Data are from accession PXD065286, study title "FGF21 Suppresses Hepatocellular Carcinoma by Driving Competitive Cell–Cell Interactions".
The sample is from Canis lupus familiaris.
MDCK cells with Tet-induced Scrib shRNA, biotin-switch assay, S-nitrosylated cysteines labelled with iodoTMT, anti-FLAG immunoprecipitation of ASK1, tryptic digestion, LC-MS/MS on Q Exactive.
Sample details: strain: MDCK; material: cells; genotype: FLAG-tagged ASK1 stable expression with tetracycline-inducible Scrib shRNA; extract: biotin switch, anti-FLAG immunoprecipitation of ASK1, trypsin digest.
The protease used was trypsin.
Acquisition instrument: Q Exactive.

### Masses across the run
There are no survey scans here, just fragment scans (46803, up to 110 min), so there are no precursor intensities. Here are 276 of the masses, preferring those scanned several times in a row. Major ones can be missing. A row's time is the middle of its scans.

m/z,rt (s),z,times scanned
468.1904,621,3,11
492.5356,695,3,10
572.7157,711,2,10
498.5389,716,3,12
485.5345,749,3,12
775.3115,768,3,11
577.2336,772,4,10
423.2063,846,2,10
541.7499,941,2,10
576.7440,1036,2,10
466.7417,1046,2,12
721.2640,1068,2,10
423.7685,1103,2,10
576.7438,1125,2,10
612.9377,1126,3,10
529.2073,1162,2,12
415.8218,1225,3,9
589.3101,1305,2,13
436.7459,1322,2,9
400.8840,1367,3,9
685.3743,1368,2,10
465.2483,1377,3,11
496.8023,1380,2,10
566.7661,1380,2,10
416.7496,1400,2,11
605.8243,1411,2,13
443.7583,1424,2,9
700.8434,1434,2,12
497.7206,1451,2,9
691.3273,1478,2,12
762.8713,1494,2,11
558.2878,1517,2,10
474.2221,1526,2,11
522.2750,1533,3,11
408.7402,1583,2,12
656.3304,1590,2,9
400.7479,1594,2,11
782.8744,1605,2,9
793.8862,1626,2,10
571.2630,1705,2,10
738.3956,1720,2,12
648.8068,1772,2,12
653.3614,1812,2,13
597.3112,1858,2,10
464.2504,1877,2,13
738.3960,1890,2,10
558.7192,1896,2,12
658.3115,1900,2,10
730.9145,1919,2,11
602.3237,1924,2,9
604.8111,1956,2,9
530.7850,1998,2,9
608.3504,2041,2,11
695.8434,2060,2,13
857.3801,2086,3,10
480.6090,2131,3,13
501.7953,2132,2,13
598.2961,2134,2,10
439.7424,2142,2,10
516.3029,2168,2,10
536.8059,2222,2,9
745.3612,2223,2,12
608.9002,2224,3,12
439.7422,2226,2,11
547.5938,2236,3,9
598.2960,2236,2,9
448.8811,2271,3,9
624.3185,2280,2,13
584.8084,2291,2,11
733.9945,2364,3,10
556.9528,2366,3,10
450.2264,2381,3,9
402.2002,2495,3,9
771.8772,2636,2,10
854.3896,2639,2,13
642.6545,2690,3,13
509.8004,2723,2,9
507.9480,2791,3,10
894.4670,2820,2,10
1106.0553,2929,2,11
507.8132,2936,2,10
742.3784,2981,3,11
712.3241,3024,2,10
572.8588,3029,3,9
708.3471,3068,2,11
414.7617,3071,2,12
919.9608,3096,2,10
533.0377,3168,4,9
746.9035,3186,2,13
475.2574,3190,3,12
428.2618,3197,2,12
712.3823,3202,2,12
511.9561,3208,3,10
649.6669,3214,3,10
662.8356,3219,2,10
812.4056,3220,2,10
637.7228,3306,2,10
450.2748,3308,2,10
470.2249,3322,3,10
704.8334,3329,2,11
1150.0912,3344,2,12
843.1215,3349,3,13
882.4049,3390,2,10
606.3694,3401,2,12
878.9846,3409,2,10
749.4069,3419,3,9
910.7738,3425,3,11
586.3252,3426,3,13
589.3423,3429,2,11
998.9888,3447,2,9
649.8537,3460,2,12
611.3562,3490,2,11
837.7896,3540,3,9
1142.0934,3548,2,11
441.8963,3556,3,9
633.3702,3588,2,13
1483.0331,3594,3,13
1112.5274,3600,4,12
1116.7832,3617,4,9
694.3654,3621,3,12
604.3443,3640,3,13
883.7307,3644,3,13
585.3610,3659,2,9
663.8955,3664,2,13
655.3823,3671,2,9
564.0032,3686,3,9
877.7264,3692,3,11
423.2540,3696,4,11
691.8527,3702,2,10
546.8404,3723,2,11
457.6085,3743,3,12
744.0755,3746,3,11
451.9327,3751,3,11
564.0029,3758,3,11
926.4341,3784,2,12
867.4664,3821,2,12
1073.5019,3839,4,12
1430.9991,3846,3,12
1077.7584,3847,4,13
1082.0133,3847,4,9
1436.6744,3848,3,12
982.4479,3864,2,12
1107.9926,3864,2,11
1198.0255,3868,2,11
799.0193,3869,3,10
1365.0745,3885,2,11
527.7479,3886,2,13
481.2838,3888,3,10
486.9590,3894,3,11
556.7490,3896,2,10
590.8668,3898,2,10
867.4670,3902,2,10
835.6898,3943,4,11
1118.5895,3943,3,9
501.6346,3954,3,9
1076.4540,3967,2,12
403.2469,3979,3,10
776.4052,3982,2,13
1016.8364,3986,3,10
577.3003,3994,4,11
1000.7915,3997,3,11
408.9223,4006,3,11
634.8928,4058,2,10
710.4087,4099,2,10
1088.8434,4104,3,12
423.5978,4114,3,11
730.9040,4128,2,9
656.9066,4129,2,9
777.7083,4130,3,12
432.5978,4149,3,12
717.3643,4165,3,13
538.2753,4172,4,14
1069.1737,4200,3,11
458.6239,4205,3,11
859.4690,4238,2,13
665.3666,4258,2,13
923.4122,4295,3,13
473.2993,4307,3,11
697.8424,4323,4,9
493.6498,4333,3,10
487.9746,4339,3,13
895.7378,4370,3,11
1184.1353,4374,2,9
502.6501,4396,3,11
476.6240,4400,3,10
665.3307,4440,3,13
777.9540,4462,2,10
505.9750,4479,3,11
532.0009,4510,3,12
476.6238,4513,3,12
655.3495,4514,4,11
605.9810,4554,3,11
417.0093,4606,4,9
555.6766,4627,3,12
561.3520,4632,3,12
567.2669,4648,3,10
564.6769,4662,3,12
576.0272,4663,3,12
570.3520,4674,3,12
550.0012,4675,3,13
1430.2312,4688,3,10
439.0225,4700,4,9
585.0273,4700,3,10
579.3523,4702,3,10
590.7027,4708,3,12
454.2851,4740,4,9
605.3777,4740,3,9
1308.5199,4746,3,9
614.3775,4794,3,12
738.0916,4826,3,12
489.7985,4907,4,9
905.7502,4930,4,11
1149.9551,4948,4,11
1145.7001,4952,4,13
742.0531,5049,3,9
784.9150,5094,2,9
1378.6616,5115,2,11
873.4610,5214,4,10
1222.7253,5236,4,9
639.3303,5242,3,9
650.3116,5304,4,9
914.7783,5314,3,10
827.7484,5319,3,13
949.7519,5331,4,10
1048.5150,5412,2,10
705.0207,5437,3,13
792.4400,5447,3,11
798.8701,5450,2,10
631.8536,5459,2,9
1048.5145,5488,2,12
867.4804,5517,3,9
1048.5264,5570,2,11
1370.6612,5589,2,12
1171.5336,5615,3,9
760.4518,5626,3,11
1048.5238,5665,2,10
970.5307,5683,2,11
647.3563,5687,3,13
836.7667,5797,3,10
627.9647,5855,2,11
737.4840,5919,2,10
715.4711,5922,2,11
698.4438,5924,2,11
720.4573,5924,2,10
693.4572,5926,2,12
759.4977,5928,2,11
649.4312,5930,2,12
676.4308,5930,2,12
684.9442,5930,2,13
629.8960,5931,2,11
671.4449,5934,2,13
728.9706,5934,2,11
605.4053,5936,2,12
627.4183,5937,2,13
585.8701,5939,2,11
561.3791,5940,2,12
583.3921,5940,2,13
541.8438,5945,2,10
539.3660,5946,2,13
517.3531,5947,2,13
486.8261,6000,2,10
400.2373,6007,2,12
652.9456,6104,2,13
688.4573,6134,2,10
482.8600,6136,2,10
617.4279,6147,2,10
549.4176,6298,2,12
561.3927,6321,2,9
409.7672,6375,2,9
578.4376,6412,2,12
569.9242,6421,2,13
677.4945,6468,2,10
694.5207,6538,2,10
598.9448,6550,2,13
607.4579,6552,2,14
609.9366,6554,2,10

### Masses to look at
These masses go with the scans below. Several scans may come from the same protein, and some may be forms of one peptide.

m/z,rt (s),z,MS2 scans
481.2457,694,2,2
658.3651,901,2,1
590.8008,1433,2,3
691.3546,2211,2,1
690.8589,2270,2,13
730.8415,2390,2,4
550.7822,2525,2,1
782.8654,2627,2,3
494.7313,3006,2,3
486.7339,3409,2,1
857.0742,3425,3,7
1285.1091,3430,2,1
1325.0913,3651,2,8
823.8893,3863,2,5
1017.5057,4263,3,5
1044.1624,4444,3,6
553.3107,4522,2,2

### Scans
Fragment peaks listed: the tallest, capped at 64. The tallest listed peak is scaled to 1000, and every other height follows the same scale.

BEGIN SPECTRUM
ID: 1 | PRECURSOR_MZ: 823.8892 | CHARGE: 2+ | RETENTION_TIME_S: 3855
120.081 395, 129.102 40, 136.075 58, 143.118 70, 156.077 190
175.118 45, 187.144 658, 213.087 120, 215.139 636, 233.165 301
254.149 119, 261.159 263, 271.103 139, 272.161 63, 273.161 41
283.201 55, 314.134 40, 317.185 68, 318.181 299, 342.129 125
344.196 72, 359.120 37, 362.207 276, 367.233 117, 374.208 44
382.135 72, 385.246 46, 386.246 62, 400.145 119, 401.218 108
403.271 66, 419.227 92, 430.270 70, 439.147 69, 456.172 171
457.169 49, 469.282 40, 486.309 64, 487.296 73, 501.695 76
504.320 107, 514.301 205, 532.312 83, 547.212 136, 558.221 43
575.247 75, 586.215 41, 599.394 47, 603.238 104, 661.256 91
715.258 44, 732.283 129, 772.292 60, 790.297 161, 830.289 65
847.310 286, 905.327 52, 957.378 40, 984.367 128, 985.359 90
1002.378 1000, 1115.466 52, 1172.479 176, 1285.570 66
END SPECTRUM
Leading candidate: TLFLGIPDENFEDH
Reliability: very high, 99%
Source protein: mitogen-activated protein kinase kinase kinase (MAP3K5, A0A8C0RVK6)
Fragment assignments: {"120.081": "imm F", "156.077": "y1", "187.144": "a2", "213.087": "int. PD", "215.139": "b2", "233.165": "int. LF-CO", "261.159": "int. LF", "271.103": "y2", "318.181": "int. FLG", "342.129": "int. PDE", "344.196": "b3-H2O", "359.120": "int. DEN", "362.207": "b3", "382.135": "y3-H2O", "400.145": "y3", "456.172": "int. PDEN", "501.695": "y8++", "504.320": "a5", "514.301": "b5-H2O", "532.312": "b5", "547.212": "y4", "603.238": "int. PDENF", "661.256": "y5", "732.283": "int. PDENFE", "772.292": "y6-H2O", "790.297": "y6", "905.327": "y7", "984.367": "y8-H2O", "985.359": "y8-NH3", "1002.378": "y8", "1115.466": "y9", "1172.479": "y10", "1285.570": "y11"}

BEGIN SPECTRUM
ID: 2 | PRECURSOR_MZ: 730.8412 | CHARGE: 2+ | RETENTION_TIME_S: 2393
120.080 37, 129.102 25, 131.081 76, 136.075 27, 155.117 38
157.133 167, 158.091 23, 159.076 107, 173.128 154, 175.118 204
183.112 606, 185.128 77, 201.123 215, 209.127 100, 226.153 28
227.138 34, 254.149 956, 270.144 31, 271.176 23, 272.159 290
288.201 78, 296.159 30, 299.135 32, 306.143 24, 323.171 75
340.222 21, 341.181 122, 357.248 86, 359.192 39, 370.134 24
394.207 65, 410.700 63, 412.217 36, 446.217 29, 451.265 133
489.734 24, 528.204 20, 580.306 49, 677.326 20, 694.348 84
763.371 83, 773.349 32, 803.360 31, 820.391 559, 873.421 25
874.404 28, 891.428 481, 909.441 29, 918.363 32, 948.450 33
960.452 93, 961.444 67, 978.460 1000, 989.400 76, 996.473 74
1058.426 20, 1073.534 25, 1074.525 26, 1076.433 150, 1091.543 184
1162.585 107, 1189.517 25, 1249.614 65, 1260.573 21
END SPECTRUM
Leading candidate: LSALSAGS[Phospho]NEYLR
Reliability: very high, 99%
Source protein: mitogen-activated protein kinase kinase kinase (MAP3K5, A0A8C0RVK6)
Fragment assignments: {"131.081": "int. SA-CO", "136.075": "imm Y", "157.133": "int. AL-CO", "158.091": "y1-NH3", "159.076": "int. SA", "173.128": "a2", "175.118": "y1", "183.112": "b2-H2O", "185.128": "int. AL", "201.123": "b2", "254.149": "b3-H2O", "271.176": "y2-NH3", "272.159": "b3", "288.201": "y2", "359.192": "int. SALS", "410.700": "y7-H3PO4++", "446.217": "y8-H3PO4++", "451.265": "y3", "489.734": "y9-H3PO4++", "580.306": "y4", "677.326": "y5-NH3", "694.348": "y5", "763.371": "y6-H3PO4", "820.391": "y7-H3PO4", "891.428": "y8-H3PO4", "918.363": "y7", "978.460": "y9-H3PO4", "989.400": "y8", "1058.426": "y9-H2O", "1076.433": "y9", "1091.543": "y10-H3PO4", "1162.585": "y11-H3PO4", "1189.517": "y10", "1249.614": "y12-H3PO4"}

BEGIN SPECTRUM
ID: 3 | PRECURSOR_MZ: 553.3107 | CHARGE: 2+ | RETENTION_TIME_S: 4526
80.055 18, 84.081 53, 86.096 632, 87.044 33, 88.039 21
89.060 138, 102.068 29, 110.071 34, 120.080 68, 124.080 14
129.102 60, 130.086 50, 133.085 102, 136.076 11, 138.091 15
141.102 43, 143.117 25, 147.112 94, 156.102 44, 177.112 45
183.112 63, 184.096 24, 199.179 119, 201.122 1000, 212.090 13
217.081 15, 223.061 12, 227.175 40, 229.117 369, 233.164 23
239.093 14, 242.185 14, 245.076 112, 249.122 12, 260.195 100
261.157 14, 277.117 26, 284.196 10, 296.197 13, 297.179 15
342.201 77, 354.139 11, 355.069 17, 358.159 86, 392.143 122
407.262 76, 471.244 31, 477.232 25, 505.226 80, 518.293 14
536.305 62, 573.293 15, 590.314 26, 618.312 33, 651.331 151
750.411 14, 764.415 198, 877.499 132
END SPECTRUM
Leading candidate: DLLIDEFLK
Reliability: very high, 99%
Source protein: mitogen-activated protein kinase kinase kinase (MAP3K5, A0A8C0RVK6)
Fragment assignments: {"84.081": "imm K-NH3", "86.096": "imm L/I", "88.039": "a1", "120.080": "imm F", "129.102": "y1-H2O", "130.086": "y1-NH3", "147.112": "y1", "199.179": "int. LL-CO", "201.122": "a2", "217.081": "int. DE-CO", "227.175": "int. LL", "229.117": "b2", "233.164": "int. FL-CO", "242.185": "y2-H2O", "245.076": "int. DE", "249.122": "int. EF-CO", "260.195": "y2", "261.157": "int. FL", "277.117": "int. EF", "342.201": "b3", "358.159": "int. IDE", "392.143": "int. DEF", "407.262": "y3", "471.244": "int. LIDE", "505.226": "int. IDEF", "518.293": "y4-H2O", "536.305": "y4", "651.331": "y5", "764.415": "y6", "877.499": "y7"}

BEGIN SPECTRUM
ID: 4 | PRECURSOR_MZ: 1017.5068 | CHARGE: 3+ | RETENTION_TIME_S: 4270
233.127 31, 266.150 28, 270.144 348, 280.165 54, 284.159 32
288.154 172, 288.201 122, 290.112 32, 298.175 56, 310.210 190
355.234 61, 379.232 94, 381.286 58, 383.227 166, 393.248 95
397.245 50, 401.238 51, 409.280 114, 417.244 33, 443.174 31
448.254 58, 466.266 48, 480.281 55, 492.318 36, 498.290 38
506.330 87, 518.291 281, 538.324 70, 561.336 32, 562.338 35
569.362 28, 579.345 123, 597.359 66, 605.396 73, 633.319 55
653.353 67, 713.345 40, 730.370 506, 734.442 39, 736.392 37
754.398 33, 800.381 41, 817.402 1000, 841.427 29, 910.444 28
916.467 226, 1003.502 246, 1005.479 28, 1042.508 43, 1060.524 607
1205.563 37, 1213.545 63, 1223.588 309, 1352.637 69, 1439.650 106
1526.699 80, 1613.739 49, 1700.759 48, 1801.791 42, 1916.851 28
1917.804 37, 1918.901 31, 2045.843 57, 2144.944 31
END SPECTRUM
Leading candidate: SISLPVPVLVEDTSSSSEYGSVSPDTELR
Reliability: very high, 99%
Source protein: mitogen-activated protein kinase kinase kinase (MAP3K5, A0A8C0RVK6)
Fragment assignments: {"266.150": "int. VSP-H2O", "270.144": "b3-H2O", "280.165": "int. SLP-H2O", "284.159": "int. VSP", "288.154": "b3", "288.201": "y2", "298.175": "int. SLP", "310.210": "int. LPV", "383.227": "b4-H2O", "393.248": "int. PVPV", "397.245": "int. SLPV", "401.238": "b4", "409.280": "int. VPVL", "417.244": "y3", "443.174": "int. PDTE", "480.281": "b5-H2O", "498.290": "b5", "506.330": "int. PVPVL", "518.291": "y4", "538.324": "int. PVLVE", "569.362": "a6", "579.345": "b6-H2O", "597.359": "b6", "605.396": "int. PVPVLV", "633.319": "y5", "653.353": "int. PVLVED", "713.345": "y6-NH3", "730.370": "y6", "800.381": "y7-NH3", "817.402": "y7", "916.467": "y8", "1003.502": "y9", "1042.508": "y10-H2O", "1060.524": "y10", "1205.563": "y11-H2O", "1223.588": "y11", "1352.637": "y12", "1439.650": "y13", "1526.699": "y14", "1613.739": "y15", "1700.759": "y16", "1801.791": "y17", "2144.944": "y20"}

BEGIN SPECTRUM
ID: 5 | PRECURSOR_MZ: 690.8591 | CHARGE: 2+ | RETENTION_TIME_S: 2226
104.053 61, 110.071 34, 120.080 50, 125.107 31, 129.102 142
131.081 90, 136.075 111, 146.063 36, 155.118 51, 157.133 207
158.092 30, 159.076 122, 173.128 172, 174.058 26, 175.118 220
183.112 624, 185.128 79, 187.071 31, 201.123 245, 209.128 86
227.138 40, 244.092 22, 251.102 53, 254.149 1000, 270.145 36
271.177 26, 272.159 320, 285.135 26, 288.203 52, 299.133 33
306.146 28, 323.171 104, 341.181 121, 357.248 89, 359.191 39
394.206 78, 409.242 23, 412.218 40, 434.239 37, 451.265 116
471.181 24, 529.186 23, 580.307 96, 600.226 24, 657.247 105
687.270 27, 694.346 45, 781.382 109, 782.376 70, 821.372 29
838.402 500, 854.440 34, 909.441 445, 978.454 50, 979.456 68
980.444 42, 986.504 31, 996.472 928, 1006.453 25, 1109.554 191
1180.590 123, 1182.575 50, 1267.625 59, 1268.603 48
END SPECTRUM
Compared with scan 2, the neutral mass is about 79.96 Da lighter. The peaks in common include that scan's b2, b3, y1, y2, y3, y4 and y5. Shifted by that mass: scan 2's y7 to 838.402, y8 to 909.441, y9 to 996.472, y10 to 1109.554.
Leading candidate: LSALSAGSNEYLR
Reliability: very high, 99%
Source protein: mitogen-activated protein kinase kinase kinase (MAP3K5, A0A8C0RVK6)
Fragment assignments: {"131.081": "int. SA-CO", "136.075": "imm Y", "157.133": "int. AL-CO", "158.092": "y1-NH3", "159.076": "int. SA", "173.128": "a2", "175.118": "y1", "183.112": "b2-H2O", "185.128": "int. AL", "201.123": "b2", "244.092": "int. NE", "254.149": "b3-H2O", "271.177": "y2-NH3", "272.159": "b3", "288.203": "y2", "359.191": "int. SALS", "434.239": "y3-NH3", "451.265": "y3", "580.307": "y4", "694.346": "y5", "781.382": "y6", "821.372": "y7-NH3", "838.402": "y7", "909.441": "y8", "978.454": "y9-H2O", "996.472": "y9", "1109.554": "y10", "1180.590": "y11", "1267.625": "y12"}

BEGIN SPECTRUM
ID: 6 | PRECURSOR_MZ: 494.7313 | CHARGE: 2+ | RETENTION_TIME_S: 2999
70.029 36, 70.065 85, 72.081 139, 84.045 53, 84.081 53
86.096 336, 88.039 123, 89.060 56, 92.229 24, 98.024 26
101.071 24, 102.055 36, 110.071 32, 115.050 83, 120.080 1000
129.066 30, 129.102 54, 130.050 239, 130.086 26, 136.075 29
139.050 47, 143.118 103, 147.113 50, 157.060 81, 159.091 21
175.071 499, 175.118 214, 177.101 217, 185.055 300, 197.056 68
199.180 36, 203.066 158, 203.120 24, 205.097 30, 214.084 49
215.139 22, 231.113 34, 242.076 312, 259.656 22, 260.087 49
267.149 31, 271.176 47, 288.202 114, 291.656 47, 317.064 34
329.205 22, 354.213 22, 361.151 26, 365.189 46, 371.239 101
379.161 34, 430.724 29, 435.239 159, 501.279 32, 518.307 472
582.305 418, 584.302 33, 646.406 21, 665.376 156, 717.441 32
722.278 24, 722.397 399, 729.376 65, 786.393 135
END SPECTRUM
Leading candidate: DSGFFM[Oxidation]LR
Reliability: very high, 99%
Source protein: mitogen-activated protein kinase kinase kinase (MAP3K5, A0A8C0RVK6)
Fragment assignments: {"86.096": "imm L/I", "88.039": "a1", "120.080": "imm F", "175.071": "a2", "175.118": "y1", "177.101": "int. GF-CO", "185.055": "b2-H2O", "203.066": "b2", "205.097": "int. GF", "242.076": "b3-H2O", "259.656": "y4-CH4SO++", "260.087": "b3", "271.176": "y2-NH3", "288.202": "y2", "291.656": "y4++", "365.189": "y5++", "371.239": "y3-CH4SO", "435.239": "y3", "518.307": "y4-CH4SO", "582.305": "y4", "665.376": "y5-CH4SO", "722.397": "y6-CH4SO", "729.376": "y5", "786.393": "y6"}

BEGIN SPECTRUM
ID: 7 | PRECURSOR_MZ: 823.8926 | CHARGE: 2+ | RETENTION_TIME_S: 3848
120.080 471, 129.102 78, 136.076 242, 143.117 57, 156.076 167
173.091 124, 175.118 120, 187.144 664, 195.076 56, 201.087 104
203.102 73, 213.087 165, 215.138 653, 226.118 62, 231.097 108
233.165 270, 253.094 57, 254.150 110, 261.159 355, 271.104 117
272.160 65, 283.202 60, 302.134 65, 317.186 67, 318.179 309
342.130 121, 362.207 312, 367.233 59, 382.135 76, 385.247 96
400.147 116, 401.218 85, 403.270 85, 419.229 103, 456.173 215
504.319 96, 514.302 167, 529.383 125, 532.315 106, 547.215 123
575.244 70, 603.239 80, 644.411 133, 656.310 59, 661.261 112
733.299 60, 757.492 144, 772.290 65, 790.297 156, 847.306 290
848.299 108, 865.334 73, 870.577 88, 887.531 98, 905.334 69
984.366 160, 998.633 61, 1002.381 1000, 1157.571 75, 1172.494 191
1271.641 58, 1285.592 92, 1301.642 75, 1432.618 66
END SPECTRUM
The same precursor as scan 1 and at about the same time. The peaks in common include scan 1's y3, y4, y5, y6, y7, y8, y10 and y11.
Leading candidate: TLFLGIPDENFEDH
Reliability: high, 90%
Source protein: mitogen-activated protein kinase kinase kinase (MAP3K5, A0A8C0RVK6)
Fragment assignments: {"120.080": "imm F", "156.076": "y1", "187.144": "a2", "213.087": "int. PD", "215.138": "b2", "233.165": "int. LF-CO", "253.094": "y2-H2O", "261.159": "int. LF", "271.104": "y2", "318.179": "int. FLG", "342.130": "int. PDE", "362.207": "b3", "382.135": "y3-H2O", "400.147": "y3", "456.173": "int. PDEN", "504.319": "a5", "514.302": "b5-H2O", "532.315": "b5", "547.215": "y4", "603.239": "int. PDENF", "661.261": "y5", "772.290": "y6-H2O", "790.297": "y6", "905.334": "y7", "984.366": "y8-H2O", "1002.381": "y8", "1172.494": "y10", "1285.592": "y11", "1432.618": "y12"}

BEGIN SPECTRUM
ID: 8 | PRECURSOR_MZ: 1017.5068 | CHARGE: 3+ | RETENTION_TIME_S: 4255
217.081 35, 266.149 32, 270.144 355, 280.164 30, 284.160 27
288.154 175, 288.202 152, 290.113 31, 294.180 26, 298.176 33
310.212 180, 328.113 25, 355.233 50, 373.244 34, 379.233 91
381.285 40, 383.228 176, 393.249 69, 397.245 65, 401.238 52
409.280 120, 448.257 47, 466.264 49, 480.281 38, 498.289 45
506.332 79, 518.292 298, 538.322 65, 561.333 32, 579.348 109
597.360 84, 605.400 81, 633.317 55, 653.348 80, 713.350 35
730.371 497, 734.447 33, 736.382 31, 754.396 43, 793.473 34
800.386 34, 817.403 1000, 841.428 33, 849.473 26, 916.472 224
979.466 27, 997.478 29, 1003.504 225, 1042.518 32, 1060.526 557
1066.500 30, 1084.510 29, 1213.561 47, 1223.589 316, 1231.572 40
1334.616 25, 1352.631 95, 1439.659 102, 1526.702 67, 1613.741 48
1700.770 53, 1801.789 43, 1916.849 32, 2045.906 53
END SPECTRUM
The same precursor as scan 4 and at about the same time. Recurring here: scan 4's y10, y11, y12, y13, y14, y15, y16 and y17.
Leading candidate: SISLPVPVLVEDTSSSSEYGSVSPDTELR
Reliability: very high, 99%
Source protein: mitogen-activated protein kinase kinase kinase (MAP3K5, A0A8C0RVK6)
Fragment assignments: {"217.081": "int. DT", "266.149": "int. VSP-H2O", "270.144": "b3-H2O", "280.164": "int. SLP-H2O", "284.160": "int. VSP", "288.154": "b3", "288.202": "y2", "294.180": "int. PVP", "298.176": "int. SLP", "310.212": "int. LPV", "373.244": "a4", "383.228": "b4-H2O", "393.249": "int. PVPV", "397.245": "int. SLPV", "401.238": "b4", "409.280": "int. VPVL", "480.281": "b5-H2O", "498.289": "b5", "506.332": "int. PVPVL", "518.292": "y4", "538.322": "int. PVLVE", "579.348": "b6-H2O", "597.360": "b6", "605.400": "int. PVPVLV", "633.317": "y5", "653.348": "int. PVLVED", "713.350": "y6-NH3", "730.371": "y6", "793.473": "b8", "800.386": "y7-NH3", "817.403": "y7", "916.472": "y8", "1003.504": "y9", "1042.518": "y10-H2O", "1060.526": "y10", "1223.589": "y11", "1334.616": "y12-H2O", "1352.631": "y12", "1439.659": "y13", "1526.702": "y14", "1613.741": "y15", "1700.770": "y16", "1801.789": "y17", "1916.849": "y18"}

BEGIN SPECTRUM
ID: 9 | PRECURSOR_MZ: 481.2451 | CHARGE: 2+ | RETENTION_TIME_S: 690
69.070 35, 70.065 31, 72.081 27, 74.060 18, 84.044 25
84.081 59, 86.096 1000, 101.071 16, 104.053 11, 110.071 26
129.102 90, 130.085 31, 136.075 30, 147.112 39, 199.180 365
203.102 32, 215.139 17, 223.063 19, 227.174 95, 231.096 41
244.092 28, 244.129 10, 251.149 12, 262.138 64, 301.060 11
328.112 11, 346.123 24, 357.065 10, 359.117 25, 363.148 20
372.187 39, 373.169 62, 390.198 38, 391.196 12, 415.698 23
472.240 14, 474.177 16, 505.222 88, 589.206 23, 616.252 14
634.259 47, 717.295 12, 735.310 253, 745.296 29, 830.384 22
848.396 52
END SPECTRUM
Leading candidate: ILTEDQDK
Reliability: very high, 99%
Source protein: mitogen-activated protein kinase kinase kinase (MAP3K5, A0A8C0RVK6)
Fragment assignments: {"74.060": "imm T", "84.044": "imm E-H2O", "84.081": "imm K-NH3", "86.096": "imm L/I", "101.071": "imm Q", "129.102": "y1-H2O", "130.085": "y1-NH3", "147.112": "y1", "199.180": "a2", "203.102": "int. TE-CO", "215.139": "int. LT", "227.174": "b2", "231.096": "int. TE", "244.092": "int. DQ", "244.129": "y2-H2O", "262.138": "y2", "328.112": "int. TED-H2O", "346.123": "int. TED", "359.117": "int. DQD", "372.187": "y3-H2O", "373.169": "y3-NH3", "390.198": "y3", "415.698": "y7-H2O++", "472.240": "prec-H2O++", "474.177": "int. TEDQ", "505.222": "y4", "616.252": "y5-H2O", "634.259": "y5", "717.295": "y6-H2O", "735.310": "y6", "830.384": "y7-H2O", "848.396": "y7"}

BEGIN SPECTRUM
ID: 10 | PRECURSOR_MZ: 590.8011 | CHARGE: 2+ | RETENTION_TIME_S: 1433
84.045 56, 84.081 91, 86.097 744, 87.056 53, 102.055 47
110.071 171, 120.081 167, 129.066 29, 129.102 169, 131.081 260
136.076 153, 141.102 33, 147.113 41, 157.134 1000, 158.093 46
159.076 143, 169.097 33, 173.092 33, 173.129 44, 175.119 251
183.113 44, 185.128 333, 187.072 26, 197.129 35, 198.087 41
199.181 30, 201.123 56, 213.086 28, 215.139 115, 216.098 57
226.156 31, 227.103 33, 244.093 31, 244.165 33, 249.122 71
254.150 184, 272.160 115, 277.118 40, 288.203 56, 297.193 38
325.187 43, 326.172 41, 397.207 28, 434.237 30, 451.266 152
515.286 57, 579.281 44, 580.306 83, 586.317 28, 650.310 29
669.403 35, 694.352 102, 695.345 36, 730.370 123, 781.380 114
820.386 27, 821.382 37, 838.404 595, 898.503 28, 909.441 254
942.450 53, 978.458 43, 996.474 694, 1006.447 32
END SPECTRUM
Against scan 5, this peptide measures about 200.12 Da lighter. The peaks in common include that scan's y2, y3, y4, y5, y6, y7, y8 and y9.
Leading candidate: ALSAGSNEYLR
Reliability: very high, 99%
Source protein: mitogen-activated protein kinase kinase kinase (MAP3K5, A0A8C0RVK6)
Fragment assignments: {"84.045": "imm E-H2O", "86.097": "imm L/I", "87.056": "imm N", "102.055": "imm E", "129.066": "int. AG", "131.081": "int. SA-CO", "136.076": "imm Y", "157.134": "a2", "158.093": "y1-NH3", "159.076": "int. SA", "173.129": "int. LS-CO", "175.119": "y1", "183.113": "int. LS-H2O", "185.128": "b2", "198.087": "int. SAG-H2O", "201.123": "int. LS", "216.098": "int. SAG", "244.093": "int. NE", "244.165": "a3", "254.150": "b3-H2O", "272.160": "b3", "288.203": "y2", "325.187": "b4-H2O", "434.237": "y3-NH3", "451.266": "y3", "580.306": "y4", "694.352": "y5", "781.380": "y6", "820.386": "y7-H2O", "821.382": "y7-NH3", "838.404": "y7", "909.441": "y8", "978.458": "y9-H2O", "996.474": "y9"}

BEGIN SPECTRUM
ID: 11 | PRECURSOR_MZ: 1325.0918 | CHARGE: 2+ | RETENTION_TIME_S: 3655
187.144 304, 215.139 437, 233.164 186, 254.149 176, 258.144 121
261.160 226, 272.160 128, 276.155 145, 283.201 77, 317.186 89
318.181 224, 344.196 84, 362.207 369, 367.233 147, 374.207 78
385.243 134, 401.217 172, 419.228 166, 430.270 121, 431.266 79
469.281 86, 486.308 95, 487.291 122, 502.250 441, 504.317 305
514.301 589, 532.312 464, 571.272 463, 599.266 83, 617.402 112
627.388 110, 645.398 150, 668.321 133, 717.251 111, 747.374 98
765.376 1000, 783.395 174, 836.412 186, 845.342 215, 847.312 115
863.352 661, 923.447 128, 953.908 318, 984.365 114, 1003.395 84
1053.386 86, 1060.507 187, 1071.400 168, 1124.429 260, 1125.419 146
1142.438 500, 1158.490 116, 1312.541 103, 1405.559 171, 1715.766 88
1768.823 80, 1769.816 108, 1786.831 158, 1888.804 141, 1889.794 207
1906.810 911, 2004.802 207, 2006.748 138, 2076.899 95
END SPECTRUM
Compared with scan 7, this peptide measures about 1002.40 Da heavier. Recurring here: scan 7's b2, b3 and b5. Moved by the same mass: that scan's y1 to 1158.490 (y10 here), y8 to 2004.802 (y17 here).
Leading candidate: TLFLGIPDENFEDHSAPPS[Phospho]PEEK
Reliability: high, 95%
Source protein: mitogen-activated protein kinase kinase kinase (MAP3K5, A0A8C0RVK6)
Fragment assignments: {"187.144": "a2", "215.139": "b2", "233.164": "int. LF-CO", "258.144": "y2-H2O", "261.160": "int. LF", "276.155": "y2", "318.181": "int. FLG", "344.196": "b3-H2O", "362.207": "b3", "431.266": "int. LFLG", "502.250": "y4", "504.317": "a5", "514.301": "b5-H2O", "532.312": "b5", "571.272": "y5-H3PO4", "617.402": "a6", "627.388": "b6-H2O", "645.398": "b6", "668.321": "y6-H3PO4", "717.251": "int. PPS[Phospho]PEE", "765.376": "y7-H3PO4", "836.412": "y8-H3PO4", "845.342": "y7-H2O", "863.352": "y7", "923.447": "y9-H3PO4", "953.908": "y17-H3PO4++", "1060.507": "y10-H3PO4", "1158.490": "y10", "1768.823": "b16-H2O", "1769.816": "b16-NH3", "1786.831": "b16", "1906.810": "y17-H3PO4", "2004.802": "y17", "2076.899": "y19-H3PO4"}

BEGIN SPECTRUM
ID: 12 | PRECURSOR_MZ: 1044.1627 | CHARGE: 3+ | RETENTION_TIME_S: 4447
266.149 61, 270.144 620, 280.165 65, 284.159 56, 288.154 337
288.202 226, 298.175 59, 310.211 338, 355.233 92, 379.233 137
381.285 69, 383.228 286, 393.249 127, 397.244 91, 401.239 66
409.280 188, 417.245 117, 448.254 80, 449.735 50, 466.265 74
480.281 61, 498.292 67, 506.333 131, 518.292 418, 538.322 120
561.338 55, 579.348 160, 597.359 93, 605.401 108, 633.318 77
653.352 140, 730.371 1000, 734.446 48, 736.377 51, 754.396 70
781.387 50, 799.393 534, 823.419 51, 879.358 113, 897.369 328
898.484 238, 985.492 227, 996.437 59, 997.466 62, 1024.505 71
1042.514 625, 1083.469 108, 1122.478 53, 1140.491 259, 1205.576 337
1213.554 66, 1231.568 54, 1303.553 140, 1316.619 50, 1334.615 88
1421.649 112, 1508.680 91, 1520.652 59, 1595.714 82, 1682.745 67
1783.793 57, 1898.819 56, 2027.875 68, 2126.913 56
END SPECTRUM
Against scan 4, this peptide measures about 79.97 Da heavier. Shared peaks include scan 4's b4, b5, b6, y2, y3, y4, y5 and y6. Shifted by that mass: that scan's y7 to 897.369, y8 to 996.437, y9 to 1083.469, y10 to 1140.491, y11 to 1303.553.
Leading candidate: SISLPVPVLVEDTSSSSEYGSVS[Phospho]PDTELR
Reliability: very high, 99%
Source protein: mitogen-activated protein kinase kinase kinase (MAP3K5, A0A8C0RVK6)
Fragment assignments: {"270.144": "b3-H2O", "280.165": "int. SLP-H2O", "288.154": "b3", "288.202": "y2", "298.175": "int. SLP", "310.211": "int. LPV", "383.228": "b4-H2O", "393.249": "int. PVPV", "397.244": "int. SLPV", "401.239": "b4", "409.280": "int. VPVL", "417.245": "y3", "449.735": "y8-H3PO4++", "480.281": "b5-H2O", "498.292": "b5", "506.333": "int. PVPVL", "518.292": "y4", "538.322": "int. PVLVE", "579.348": "b6-H2O", "597.359": "b6", "605.401": "int. PVPVLV", "633.318": "y5", "653.352": "int. PVLVED", "730.371": "y6", "799.393": "y7-H3PO4", "879.358": "y7-H2O", "897.369": "y7", "985.492": "y9-H3PO4", "996.437": "y8", "1042.514": "y10-H3PO4", "1083.469": "y9", "1122.478": "y10-H2O", "1140.491": "y10", "1205.576": "y11-H3PO4", "1303.553": "y11", "1334.615": "y12-H3PO4", "1421.649": "y13-H3PO4", "1508.680": "y14-H3PO4", "1595.714": "y15-H3PO4", "1682.745": "y16-H3PO4", "1783.793": "y17-H3PO4", "1898.819": "y18-H3PO4", "2027.875": "y19-H3PO4", "2126.913": "y20-H3PO4"}

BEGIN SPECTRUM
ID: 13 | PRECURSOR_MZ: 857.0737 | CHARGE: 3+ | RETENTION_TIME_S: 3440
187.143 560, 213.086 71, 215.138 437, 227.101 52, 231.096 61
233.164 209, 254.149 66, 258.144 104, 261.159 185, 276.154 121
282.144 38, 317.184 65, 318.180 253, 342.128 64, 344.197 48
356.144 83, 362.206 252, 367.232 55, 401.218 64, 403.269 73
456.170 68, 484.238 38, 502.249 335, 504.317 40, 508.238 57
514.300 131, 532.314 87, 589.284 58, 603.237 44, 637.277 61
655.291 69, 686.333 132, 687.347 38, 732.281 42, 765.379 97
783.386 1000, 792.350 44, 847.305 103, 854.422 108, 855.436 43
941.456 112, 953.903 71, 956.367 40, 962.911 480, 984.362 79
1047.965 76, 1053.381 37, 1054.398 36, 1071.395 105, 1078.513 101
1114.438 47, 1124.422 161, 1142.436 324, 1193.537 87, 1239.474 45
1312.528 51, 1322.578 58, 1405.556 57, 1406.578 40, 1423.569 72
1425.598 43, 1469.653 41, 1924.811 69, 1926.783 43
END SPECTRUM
Compared with scan 11, the neutral mass is about 79.97 Da lighter. Shared peaks include scan 11's b2, b3, b5, y2 and y4. Moved by the same mass: that scan's y7 to 783.386, y10 to 1078.513, y17 to 1924.811.
Leading candidate: TLFLGIPDENFEDHSAPPSPEEK
Reliability: very high, 99%
Source protein: mitogen-activated protein kinase kinase kinase (MAP3K5, A0A8C0RVK6)
Fragment assignments: {"187.143": "a2", "213.086": "int. PD", "215.138": "b2", "227.101": "int. PE", "233.164": "int. LF-CO", "258.144": "y2-H2O", "261.159": "int. LF", "276.154": "y2", "282.144": "int. PPS", "318.180": "int. FLG", "342.128": "int. PDE", "344.197": "b3-H2O", "356.144": "int. PEE", "362.206": "b3", "456.170": "int. PDEN", "484.238": "y4-H2O", "502.249": "y4", "504.317": "a5", "508.238": "int. PPSPE", "514.300": "b5-H2O", "532.314": "b5", "589.284": "y5", "603.237": "int. PDENF", "637.277": "int. PPSPEE", "686.333": "y6", "732.281": "int. PDENFE", "765.379": "y7-H2O", "783.386": "y7", "792.350": "y14++", "854.422": "y8", "941.456": "y9", "953.903": "y17-H2O++", "962.911": "y17++", "1047.965": "y19++", "1078.513": "y10", "1193.537": "y11", "1322.578": "y12", "1469.653": "y13", "1924.811": "y17"}

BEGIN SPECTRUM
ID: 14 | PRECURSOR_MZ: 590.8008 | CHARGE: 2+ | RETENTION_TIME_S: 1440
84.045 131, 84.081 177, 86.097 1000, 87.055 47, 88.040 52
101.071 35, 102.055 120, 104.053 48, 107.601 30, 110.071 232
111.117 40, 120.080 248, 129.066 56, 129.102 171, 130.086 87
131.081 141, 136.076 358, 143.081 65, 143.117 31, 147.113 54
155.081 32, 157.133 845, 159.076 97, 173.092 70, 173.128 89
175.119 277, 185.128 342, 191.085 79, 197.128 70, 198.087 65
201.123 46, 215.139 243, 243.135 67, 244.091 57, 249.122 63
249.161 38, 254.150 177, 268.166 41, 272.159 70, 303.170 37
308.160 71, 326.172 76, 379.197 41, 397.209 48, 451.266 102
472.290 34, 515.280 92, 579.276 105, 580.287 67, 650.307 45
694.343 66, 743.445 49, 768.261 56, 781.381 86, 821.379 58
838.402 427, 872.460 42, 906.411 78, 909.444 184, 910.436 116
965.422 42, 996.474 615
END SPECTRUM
Same precursor as scan 10 and at about the same time. Shared peaks include scan 10's b3, y1, y3, y5, y6, y7, y8 and y9.
Leading candidate: ALSAGSNEYLR
Reliability: very high, 99%
Source protein: mitogen-activated protein kinase kinase kinase (MAP3K5, A0A8C0RVK6)
Fragment assignments: {"84.045": "imm E-H2O", "86.097": "imm L/I", "87.055": "imm N", "101.071": "int. AG-CO", "102.055": "imm E", "129.066": "int. AG", "131.081": "int. SA-CO", "136.076": "imm Y", "157.133": "a2", "159.076": "int. SA", "173.128": "int. LS-CO", "175.119": "y1", "185.128": "b2", "201.123": "int. LS", "244.091": "int. NE", "254.150": "b3-H2O", "272.159": "b3", "451.266": "y3", "694.343": "y5", "781.381": "y6", "821.379": "y7-NH3", "838.402": "y7", "909.444": "y8", "996.474": "y9"}

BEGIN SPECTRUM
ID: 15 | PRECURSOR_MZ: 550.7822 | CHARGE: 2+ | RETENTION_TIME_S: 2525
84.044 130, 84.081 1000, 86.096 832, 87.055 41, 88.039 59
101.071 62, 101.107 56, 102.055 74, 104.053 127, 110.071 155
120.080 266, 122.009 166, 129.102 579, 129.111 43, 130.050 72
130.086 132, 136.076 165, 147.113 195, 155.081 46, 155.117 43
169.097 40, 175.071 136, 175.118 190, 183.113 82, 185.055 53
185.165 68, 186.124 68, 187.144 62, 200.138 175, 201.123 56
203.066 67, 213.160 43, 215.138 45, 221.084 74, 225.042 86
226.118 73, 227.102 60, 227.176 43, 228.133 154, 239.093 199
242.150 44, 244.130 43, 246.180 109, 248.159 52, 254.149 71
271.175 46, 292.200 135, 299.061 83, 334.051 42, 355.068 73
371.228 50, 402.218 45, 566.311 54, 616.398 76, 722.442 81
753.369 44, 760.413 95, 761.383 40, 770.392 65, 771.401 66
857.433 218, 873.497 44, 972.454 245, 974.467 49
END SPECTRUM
Leading candidate: KDSGFFMLR
Reliability: very high, 99%
Source protein: mitogen-activated protein kinase kinase kinase (MAP3K5, A0A8C0RVK6)
Fragment assignments: {"84.081": "imm K-NH3", "86.096": "imm L/I", "88.039": "imm D", "101.107": "a1", "104.053": "imm M", "120.080": "imm F", "175.118": "y1", "226.118": "b2-H2O", "227.102": "b2-NH3", "244.130": "b2", "271.175": "y2-NH3", "402.218": "y3-NH3", "566.311": "y4", "753.369": "y6-NH3", "770.392": "y6", "857.433": "y7", "972.454": "y8"}

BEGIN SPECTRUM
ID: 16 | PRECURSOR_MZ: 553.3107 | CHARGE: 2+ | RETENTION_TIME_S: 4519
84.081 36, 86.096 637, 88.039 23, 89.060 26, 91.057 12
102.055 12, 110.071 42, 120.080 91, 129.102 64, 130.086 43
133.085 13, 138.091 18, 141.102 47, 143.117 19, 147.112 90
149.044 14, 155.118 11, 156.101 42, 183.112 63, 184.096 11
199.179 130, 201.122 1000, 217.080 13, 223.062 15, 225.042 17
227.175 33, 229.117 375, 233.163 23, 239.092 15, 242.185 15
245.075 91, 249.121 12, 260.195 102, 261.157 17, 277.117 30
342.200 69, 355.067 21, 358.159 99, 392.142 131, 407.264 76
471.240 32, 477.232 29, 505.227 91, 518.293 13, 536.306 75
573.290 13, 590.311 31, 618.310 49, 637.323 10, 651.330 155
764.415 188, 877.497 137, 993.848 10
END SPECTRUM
Same precursor as scan 3 and at about the same time. The peaks in common include scan 3's b3, y1, y2, y3, y4, y5, y6 and y7.
Leading candidate: DLLIDEFLK
Reliability: very high, 99%
Source protein: mitogen-activated protein kinase kinase kinase (MAP3K5, A0A8C0RVK6)
Fragment assignments: {"84.081": "imm K-NH3", "86.096": "imm L/I", "88.039": "a1", "102.055": "imm E", "120.080": "imm F", "129.102": "y1-H2O", "130.086": "y1-NH3", "147.112": "y1", "199.179": "int. LL-CO", "201.122": "a2", "217.080": "int. DE-CO", "227.175": "int. LL", "229.117": "b2", "233.163": "int. FL-CO", "242.185": "y2-H2O", "245.075": "int. DE", "249.121": "int. EF-CO", "260.195": "y2", "261.157": "int. FL", "277.117": "int. EF", "342.200": "b3", "358.159": "int. IDE", "392.142": "int. DEF", "407.264": "y3", "471.240": "int. LIDE", "505.227": "int. IDEF", "518.293": "y4-H2O", "536.306": "y4", "651.330": "y5", "764.415": "y6", "877.497": "y7"}

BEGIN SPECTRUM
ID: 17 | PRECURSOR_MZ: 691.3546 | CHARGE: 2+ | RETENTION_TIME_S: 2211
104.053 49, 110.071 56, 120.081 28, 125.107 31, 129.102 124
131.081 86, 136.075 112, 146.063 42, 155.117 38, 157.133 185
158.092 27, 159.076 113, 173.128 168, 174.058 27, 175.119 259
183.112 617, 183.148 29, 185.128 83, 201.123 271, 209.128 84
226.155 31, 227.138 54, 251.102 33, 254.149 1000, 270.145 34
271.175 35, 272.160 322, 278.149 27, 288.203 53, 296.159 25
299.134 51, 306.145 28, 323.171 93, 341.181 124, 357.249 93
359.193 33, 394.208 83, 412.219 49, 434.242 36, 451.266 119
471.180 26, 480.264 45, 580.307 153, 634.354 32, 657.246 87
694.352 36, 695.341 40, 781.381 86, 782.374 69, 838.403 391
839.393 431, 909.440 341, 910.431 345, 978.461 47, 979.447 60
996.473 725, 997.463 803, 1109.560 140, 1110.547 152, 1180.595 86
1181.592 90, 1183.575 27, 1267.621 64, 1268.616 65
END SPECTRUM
Against scan 5, this peptide measures about 0.99 Da heavier. The peaks in common include that scan's b2, b3, y1, y2, y3 and y4. Moved by the same mass: scan 5's y5 to 695.341, y6 to 782.374, y7 to 839.393, y8 to 910.431, y9 to 997.463.
Leading candidate: LSALSAGSN[Deamidated]EYLR
Reliability: high, 95%
Source protein: mitogen-activated protein kinase kinase kinase (MAP3K5, A0A8C0RVK6)
Fragment assignments: {"131.081": "int. SA-CO", "136.075": "imm Y", "157.133": "int. AL-CO", "158.092": "y1-NH3", "159.076": "int. SA", "173.128": "a2", "175.119": "y1", "183.112": "b2-H2O", "185.128": "int. AL", "201.123": "b2", "254.149": "b3-H2O", "271.175": "y2-NH3", "272.160": "b3", "288.203": "y2", "359.193": "int. SALS", "434.242": "y3-NH3", "451.266": "y3", "580.307": "y4", "695.341": "y5", "782.374": "y6", "839.393": "y7", "910.431": "y8", "979.447": "y9-H2O", "997.463": "y9", "1110.547": "y10", "1181.592": "y11", "1268.616": "y12"}

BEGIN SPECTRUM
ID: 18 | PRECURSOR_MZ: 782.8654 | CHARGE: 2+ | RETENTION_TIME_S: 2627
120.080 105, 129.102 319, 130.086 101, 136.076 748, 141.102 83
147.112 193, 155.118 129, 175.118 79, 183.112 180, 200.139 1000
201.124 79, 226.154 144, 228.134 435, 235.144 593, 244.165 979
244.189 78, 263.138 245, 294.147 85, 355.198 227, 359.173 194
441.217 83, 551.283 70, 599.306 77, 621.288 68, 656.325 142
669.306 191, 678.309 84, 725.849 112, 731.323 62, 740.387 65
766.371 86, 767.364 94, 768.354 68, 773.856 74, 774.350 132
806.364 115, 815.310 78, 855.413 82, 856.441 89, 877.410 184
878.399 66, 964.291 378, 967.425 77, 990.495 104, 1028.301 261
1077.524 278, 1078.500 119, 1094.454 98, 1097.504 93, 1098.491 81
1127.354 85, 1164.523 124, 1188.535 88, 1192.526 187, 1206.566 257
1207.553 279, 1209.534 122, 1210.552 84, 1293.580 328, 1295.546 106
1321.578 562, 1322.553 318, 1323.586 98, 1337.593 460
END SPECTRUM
Leading candidate: NLMESLAQGPEEPK + a sodium ion in place of a proton (+21.982 Da) (site open)
Reliability: high, 90%
Source protein: mitogen-activated protein kinase kinase kinase (MAP3K5, A0A8C0RVK6)
Fragment assignments: {"129.102": "y1-H2O", "130.086": "y1-NH3", "147.112": "y1", "183.112": "int. SL-H2O", "200.139": "a2", "201.124": "int. SL", "226.154": "y2-H2O", "228.134": "b2", "244.165": "y2", "355.198": "y3-H2O", "359.173": "b3", "621.288": "y5", "669.306": "y12++", "678.309": "y6", "725.849": "y13++", "773.856": "prec-H2O++", "774.350": "prec-NH3++", "806.364": "y7", "877.410": "y8", "990.495": "y9", "1077.524": "y10", "1188.535": "y11-H2O", "1192.526": "b11", "1206.566": "y11", "1293.580": "a12", "1321.578": "b12", "1337.593": "y12"}

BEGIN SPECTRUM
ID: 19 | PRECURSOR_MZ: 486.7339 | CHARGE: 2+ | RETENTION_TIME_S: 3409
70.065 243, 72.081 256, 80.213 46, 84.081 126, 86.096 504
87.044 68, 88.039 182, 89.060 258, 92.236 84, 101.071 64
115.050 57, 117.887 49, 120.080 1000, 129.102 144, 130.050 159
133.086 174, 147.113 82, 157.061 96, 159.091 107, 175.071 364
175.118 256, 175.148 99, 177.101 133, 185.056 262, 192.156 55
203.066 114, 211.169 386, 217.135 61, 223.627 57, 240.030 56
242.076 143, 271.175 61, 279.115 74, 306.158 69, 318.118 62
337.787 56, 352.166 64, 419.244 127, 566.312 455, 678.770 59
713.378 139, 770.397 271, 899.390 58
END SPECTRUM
Against scan 6, this peptide measures about 15.99 Da lighter. Recurring here: that scan's b2 and y1. Shifted by that mass: scan 6's y3 to 419.244, y4 to 566.312, y5 to 713.378, y6 to 770.397.
Leading candidate: DSGFFMLR
Reliability: very high, 99%
Source protein: mitogen-activated protein kinase kinase kinase (MAP3K5, A0A8C0RVK6)
Fragment assignments: {"86.096": "imm L/I", "88.039": "a1", "120.080": "imm F", "175.071": "a2", "175.118": "y1", "185.056": "b2-H2O", "203.066": "b2", "242.076": "b3-H2O", "271.175": "y2-NH3", "279.115": "int. FM", "352.166": "int. GFF", "419.244": "y3", "566.312": "y4", "713.378": "y5", "770.397": "y6"}

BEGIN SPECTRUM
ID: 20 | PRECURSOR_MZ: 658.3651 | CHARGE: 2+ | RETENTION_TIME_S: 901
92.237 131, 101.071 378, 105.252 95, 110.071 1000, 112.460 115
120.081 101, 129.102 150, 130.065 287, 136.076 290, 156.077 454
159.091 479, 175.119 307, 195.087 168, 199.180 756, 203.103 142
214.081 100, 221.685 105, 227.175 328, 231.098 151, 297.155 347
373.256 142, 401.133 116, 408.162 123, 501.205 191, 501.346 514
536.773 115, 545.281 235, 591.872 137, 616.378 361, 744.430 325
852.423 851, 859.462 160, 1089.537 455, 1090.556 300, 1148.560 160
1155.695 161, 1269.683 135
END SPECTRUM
Against scan 9, the neutral mass is about 354.24 Da heavier. Shared peaks include scan 9's b2. Moved by the same mass: that scan's y1 to 501.346 (y4 here), y2 to 616.378 (y5 here), y3 to 744.430 (y6 here), y4 to 859.462 (y7 here), y6 to 1089.537 (y9 here).
Leading candidate: ILTEDQDKVVR
Reliability: very high, 99%
Source protein: mitogen-activated protein kinase kinase kinase (MAP3K5, A0A8C0RVK6)
Fragment assignments: {"101.071": "imm Q", "175.119": "y1", "199.180": "a2", "227.175": "b2", "373.256": "y3", "501.346": "y4", "536.773": "y9-NH3++", "545.281": "y9++", "616.378": "y5", "744.430": "y6", "859.462": "y7", "1089.537": "y9"}

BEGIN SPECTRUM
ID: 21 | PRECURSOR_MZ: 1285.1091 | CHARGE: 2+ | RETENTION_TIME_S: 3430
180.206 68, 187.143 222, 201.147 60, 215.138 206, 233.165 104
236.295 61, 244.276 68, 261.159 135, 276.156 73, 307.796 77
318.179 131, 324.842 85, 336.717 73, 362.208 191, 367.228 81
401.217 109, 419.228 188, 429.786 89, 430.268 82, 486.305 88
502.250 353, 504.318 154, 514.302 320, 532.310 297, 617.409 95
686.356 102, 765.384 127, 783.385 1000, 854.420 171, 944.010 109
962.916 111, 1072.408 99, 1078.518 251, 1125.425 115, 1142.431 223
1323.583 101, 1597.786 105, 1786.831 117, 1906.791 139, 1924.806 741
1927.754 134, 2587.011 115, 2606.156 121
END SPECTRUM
Same neutral mass as scan 13, in a different charge state and at about the same time. Recurring here: scan 13's b5, y2, y4, y7, y8, y10, y17 and y17++.
Leading candidate: TLFLGIPDENFEDHSAPPSPEEK
Reliability: high, 85%
Not ruled out: TLFGLIPDENFEDHSAPPSPEEK (very low, 5%)
The peaks leave doubt about the order of one residue pair.
Source protein: mitogen-activated protein kinase kinase kinase (MAP3K5, A0A8C0RVK6)
Fragment assignments for the first candidate: {"187.143": "a2", "215.138": "b2", "233.165": "int. LF-CO", "261.159": "int. LF", "276.156": "y2", "318.179": "int. FLG", "362.208": "b3", "502.250": "y4", "504.318": "a5", "514.302": "b5-H2O", "532.310": "b5", "765.384": "y7-H2O", "783.385": "y7", "854.420": "y8", "962.916": "y17++", "1078.518": "y10", "1786.831": "b16", "1906.791": "y17-H2O", "1924.806": "y17"}

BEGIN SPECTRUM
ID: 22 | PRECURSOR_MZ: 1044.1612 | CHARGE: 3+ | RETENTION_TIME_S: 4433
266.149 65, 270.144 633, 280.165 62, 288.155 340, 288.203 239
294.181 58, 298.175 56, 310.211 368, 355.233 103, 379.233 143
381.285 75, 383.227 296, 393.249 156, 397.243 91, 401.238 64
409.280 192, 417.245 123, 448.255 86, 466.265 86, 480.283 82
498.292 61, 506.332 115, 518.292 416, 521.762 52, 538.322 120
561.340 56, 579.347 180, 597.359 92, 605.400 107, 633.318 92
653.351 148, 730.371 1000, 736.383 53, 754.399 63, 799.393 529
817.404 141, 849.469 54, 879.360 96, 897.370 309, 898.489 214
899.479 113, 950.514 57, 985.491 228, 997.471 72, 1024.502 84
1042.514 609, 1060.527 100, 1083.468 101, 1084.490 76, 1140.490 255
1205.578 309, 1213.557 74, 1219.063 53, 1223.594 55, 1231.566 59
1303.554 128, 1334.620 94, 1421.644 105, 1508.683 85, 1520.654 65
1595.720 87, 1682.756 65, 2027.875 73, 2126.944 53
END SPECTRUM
The same precursor as scan 12 and at about the same time. Shared peaks include that scan's y3, y4, y5, y6, y7, y9, y10 and y11.
Leading candidate: SISLPVPVLVEDTSSSSEYGSVS[Phospho]PDTELR
Reliability: very high, 99%
Source protein: mitogen-activated protein kinase kinase kinase (MAP3K5, A0A8C0RVK6)
Fragment assignments: {"270.144": "b3-H2O", "280.165": "int. SLP-H2O", "288.155": "b3", "288.203": "y2", "294.181": "int. PVP", "298.175": "int. SLP", "310.211": "int. LPV", "383.227": "b4-H2O", "393.249": "int. PVPV", "397.243": "int. SLPV", "401.238": "b4", "409.280": "int. VPVL", "417.245": "y3", "480.283": "b5-H2O", "498.292": "b5", "506.332": "int. PVPVL", "518.292": "y4", "521.762": "y10-H3PO4++", "538.322": "int. PVLVE", "579.347": "b6-H2O", "597.359": "b6", "605.400": "int. PVPVLV", "633.318": "y5", "653.351": "int. PVLVED", "730.371": "y6", "799.393": "y7-H3PO4", "879.360": "y7-H2O", "897.370": "y7", "985.491": "y9-H3PO4", "1042.514": "y10-H3PO4", "1083.468": "y9", "1140.490": "y10", "1205.578": "y11-H3PO4", "1303.554": "y11", "1334.620": "y12-H3PO4", "1421.644": "y13-H3PO4", "1508.683": "y14-H3PO4", "1595.720": "y15-H3PO4", "1682.756": "y16-H3PO4", "2027.875": "y19-H3PO4", "2126.944": "y20-H3PO4"}

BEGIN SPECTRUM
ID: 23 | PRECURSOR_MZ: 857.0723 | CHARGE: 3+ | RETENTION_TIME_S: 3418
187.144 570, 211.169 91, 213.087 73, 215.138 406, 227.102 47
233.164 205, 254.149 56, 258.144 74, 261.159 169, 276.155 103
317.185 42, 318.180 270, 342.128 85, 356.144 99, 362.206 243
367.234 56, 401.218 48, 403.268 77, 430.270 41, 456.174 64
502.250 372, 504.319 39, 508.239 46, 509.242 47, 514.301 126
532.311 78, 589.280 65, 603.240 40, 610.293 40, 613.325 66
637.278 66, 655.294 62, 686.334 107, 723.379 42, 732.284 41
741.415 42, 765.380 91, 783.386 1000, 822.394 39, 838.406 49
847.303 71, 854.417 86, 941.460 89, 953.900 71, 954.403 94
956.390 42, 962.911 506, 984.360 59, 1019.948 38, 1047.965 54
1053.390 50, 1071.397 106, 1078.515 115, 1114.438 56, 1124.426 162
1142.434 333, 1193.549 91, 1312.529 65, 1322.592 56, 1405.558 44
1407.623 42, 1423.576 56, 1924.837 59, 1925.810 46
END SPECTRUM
Same precursor as scan 13 and at about the same time. Shared peaks include scan 13's y7, y8, y9, y10, y11, y12, y17++ and y19++.
Leading candidate: TLFLGIPDENFEDHSAPPSPEEK
Reliability: very high, 99%
Source protein: mitogen-activated protein kinase kinase kinase (MAP3K5, A0A8C0RVK6)
Fragment assignments: {"187.144": "a2", "213.087": "int. PD", "215.138": "b2", "227.102": "int. PE", "233.164": "int. LF-CO", "258.144": "y2-H2O", "261.159": "int. LF", "276.155": "y2", "318.180": "int. FLG", "342.128": "int. PDE", "356.144": "int. PEE", "362.206": "b3", "456.174": "int. PDEN", "502.250": "y4", "504.319": "a5", "508.239": "int. PPSPE", "514.301": "b5-H2O", "532.311": "b5", "589.280": "y5", "603.240": "int. PDENF", "637.278": "int. PPSPEE", "686.334": "y6", "732.284": "int. PDENFE", "765.380": "y7-H2O", "783.386": "y7", "854.417": "y8", "941.460": "y9", "953.900": "y17-H2O++", "954.403": "y17-NH3++", "962.911": "y17++", "1047.965": "y19++", "1078.515": "y10", "1193.549": "y11", "1322.592": "y12"}

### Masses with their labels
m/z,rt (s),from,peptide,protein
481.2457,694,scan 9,ILTEDQDK,MAP3K5
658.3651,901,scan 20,ILTEDQDKVVR,MAP3K5
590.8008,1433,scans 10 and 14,ALSAGSNEYLR,MAP3K5
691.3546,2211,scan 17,LSALSAGSN[Deamidated]EYLR,MAP3K5
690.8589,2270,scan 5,LSALSAGSNEYLR,MAP3K5
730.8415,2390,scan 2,LSALSAGS[Phospho]NEYLR,MAP3K5
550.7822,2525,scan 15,KDSGFFMLR,MAP3K5
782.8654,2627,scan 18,"NLMESLAQGPEEPK, carrying a sodium ion in place of a proton (+21.982 Da) at an undetermined site",MAP3K5
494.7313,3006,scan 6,DSGFFM[Oxidation]LR,MAP3K5
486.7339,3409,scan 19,DSGFFMLR,MAP3K5
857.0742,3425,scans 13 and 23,TLFLGIPDENFEDHSAPPSPEEK,MAP3K5
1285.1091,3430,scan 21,TLFLGIPDENFEDHSAPPSPEEK,MAP3K5
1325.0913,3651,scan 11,TLFLGIPDENFEDHSAPPS[Phospho]PEEK,MAP3K5
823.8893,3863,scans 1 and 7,TLFLGIPDENFEDH,MAP3K5
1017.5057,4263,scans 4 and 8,SISLPVPVLVEDTSSSSEYGSVSPDTELR,MAP3K5
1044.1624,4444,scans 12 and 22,SISLPVPVLVEDTSSSSEYGSVS[Phospho]PDTELR,MAP3K5
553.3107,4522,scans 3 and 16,DLLIDEFLK,MAP3K5

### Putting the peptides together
- Scans 1, 2, 3, 4, 5, 6, 7, 8, 9, 10, 11, 12, 13, 14, 15, 16, 17, 18, 19, 20, 21, 22 and 23: 11 peptides of mitogen-activated protein kinase kinase kinase (MAP3K5, A0A8C0RVK6). These scans cover residues 923-931, 943-984, 1007-1037 and 1049-1073 of its 1366 residues.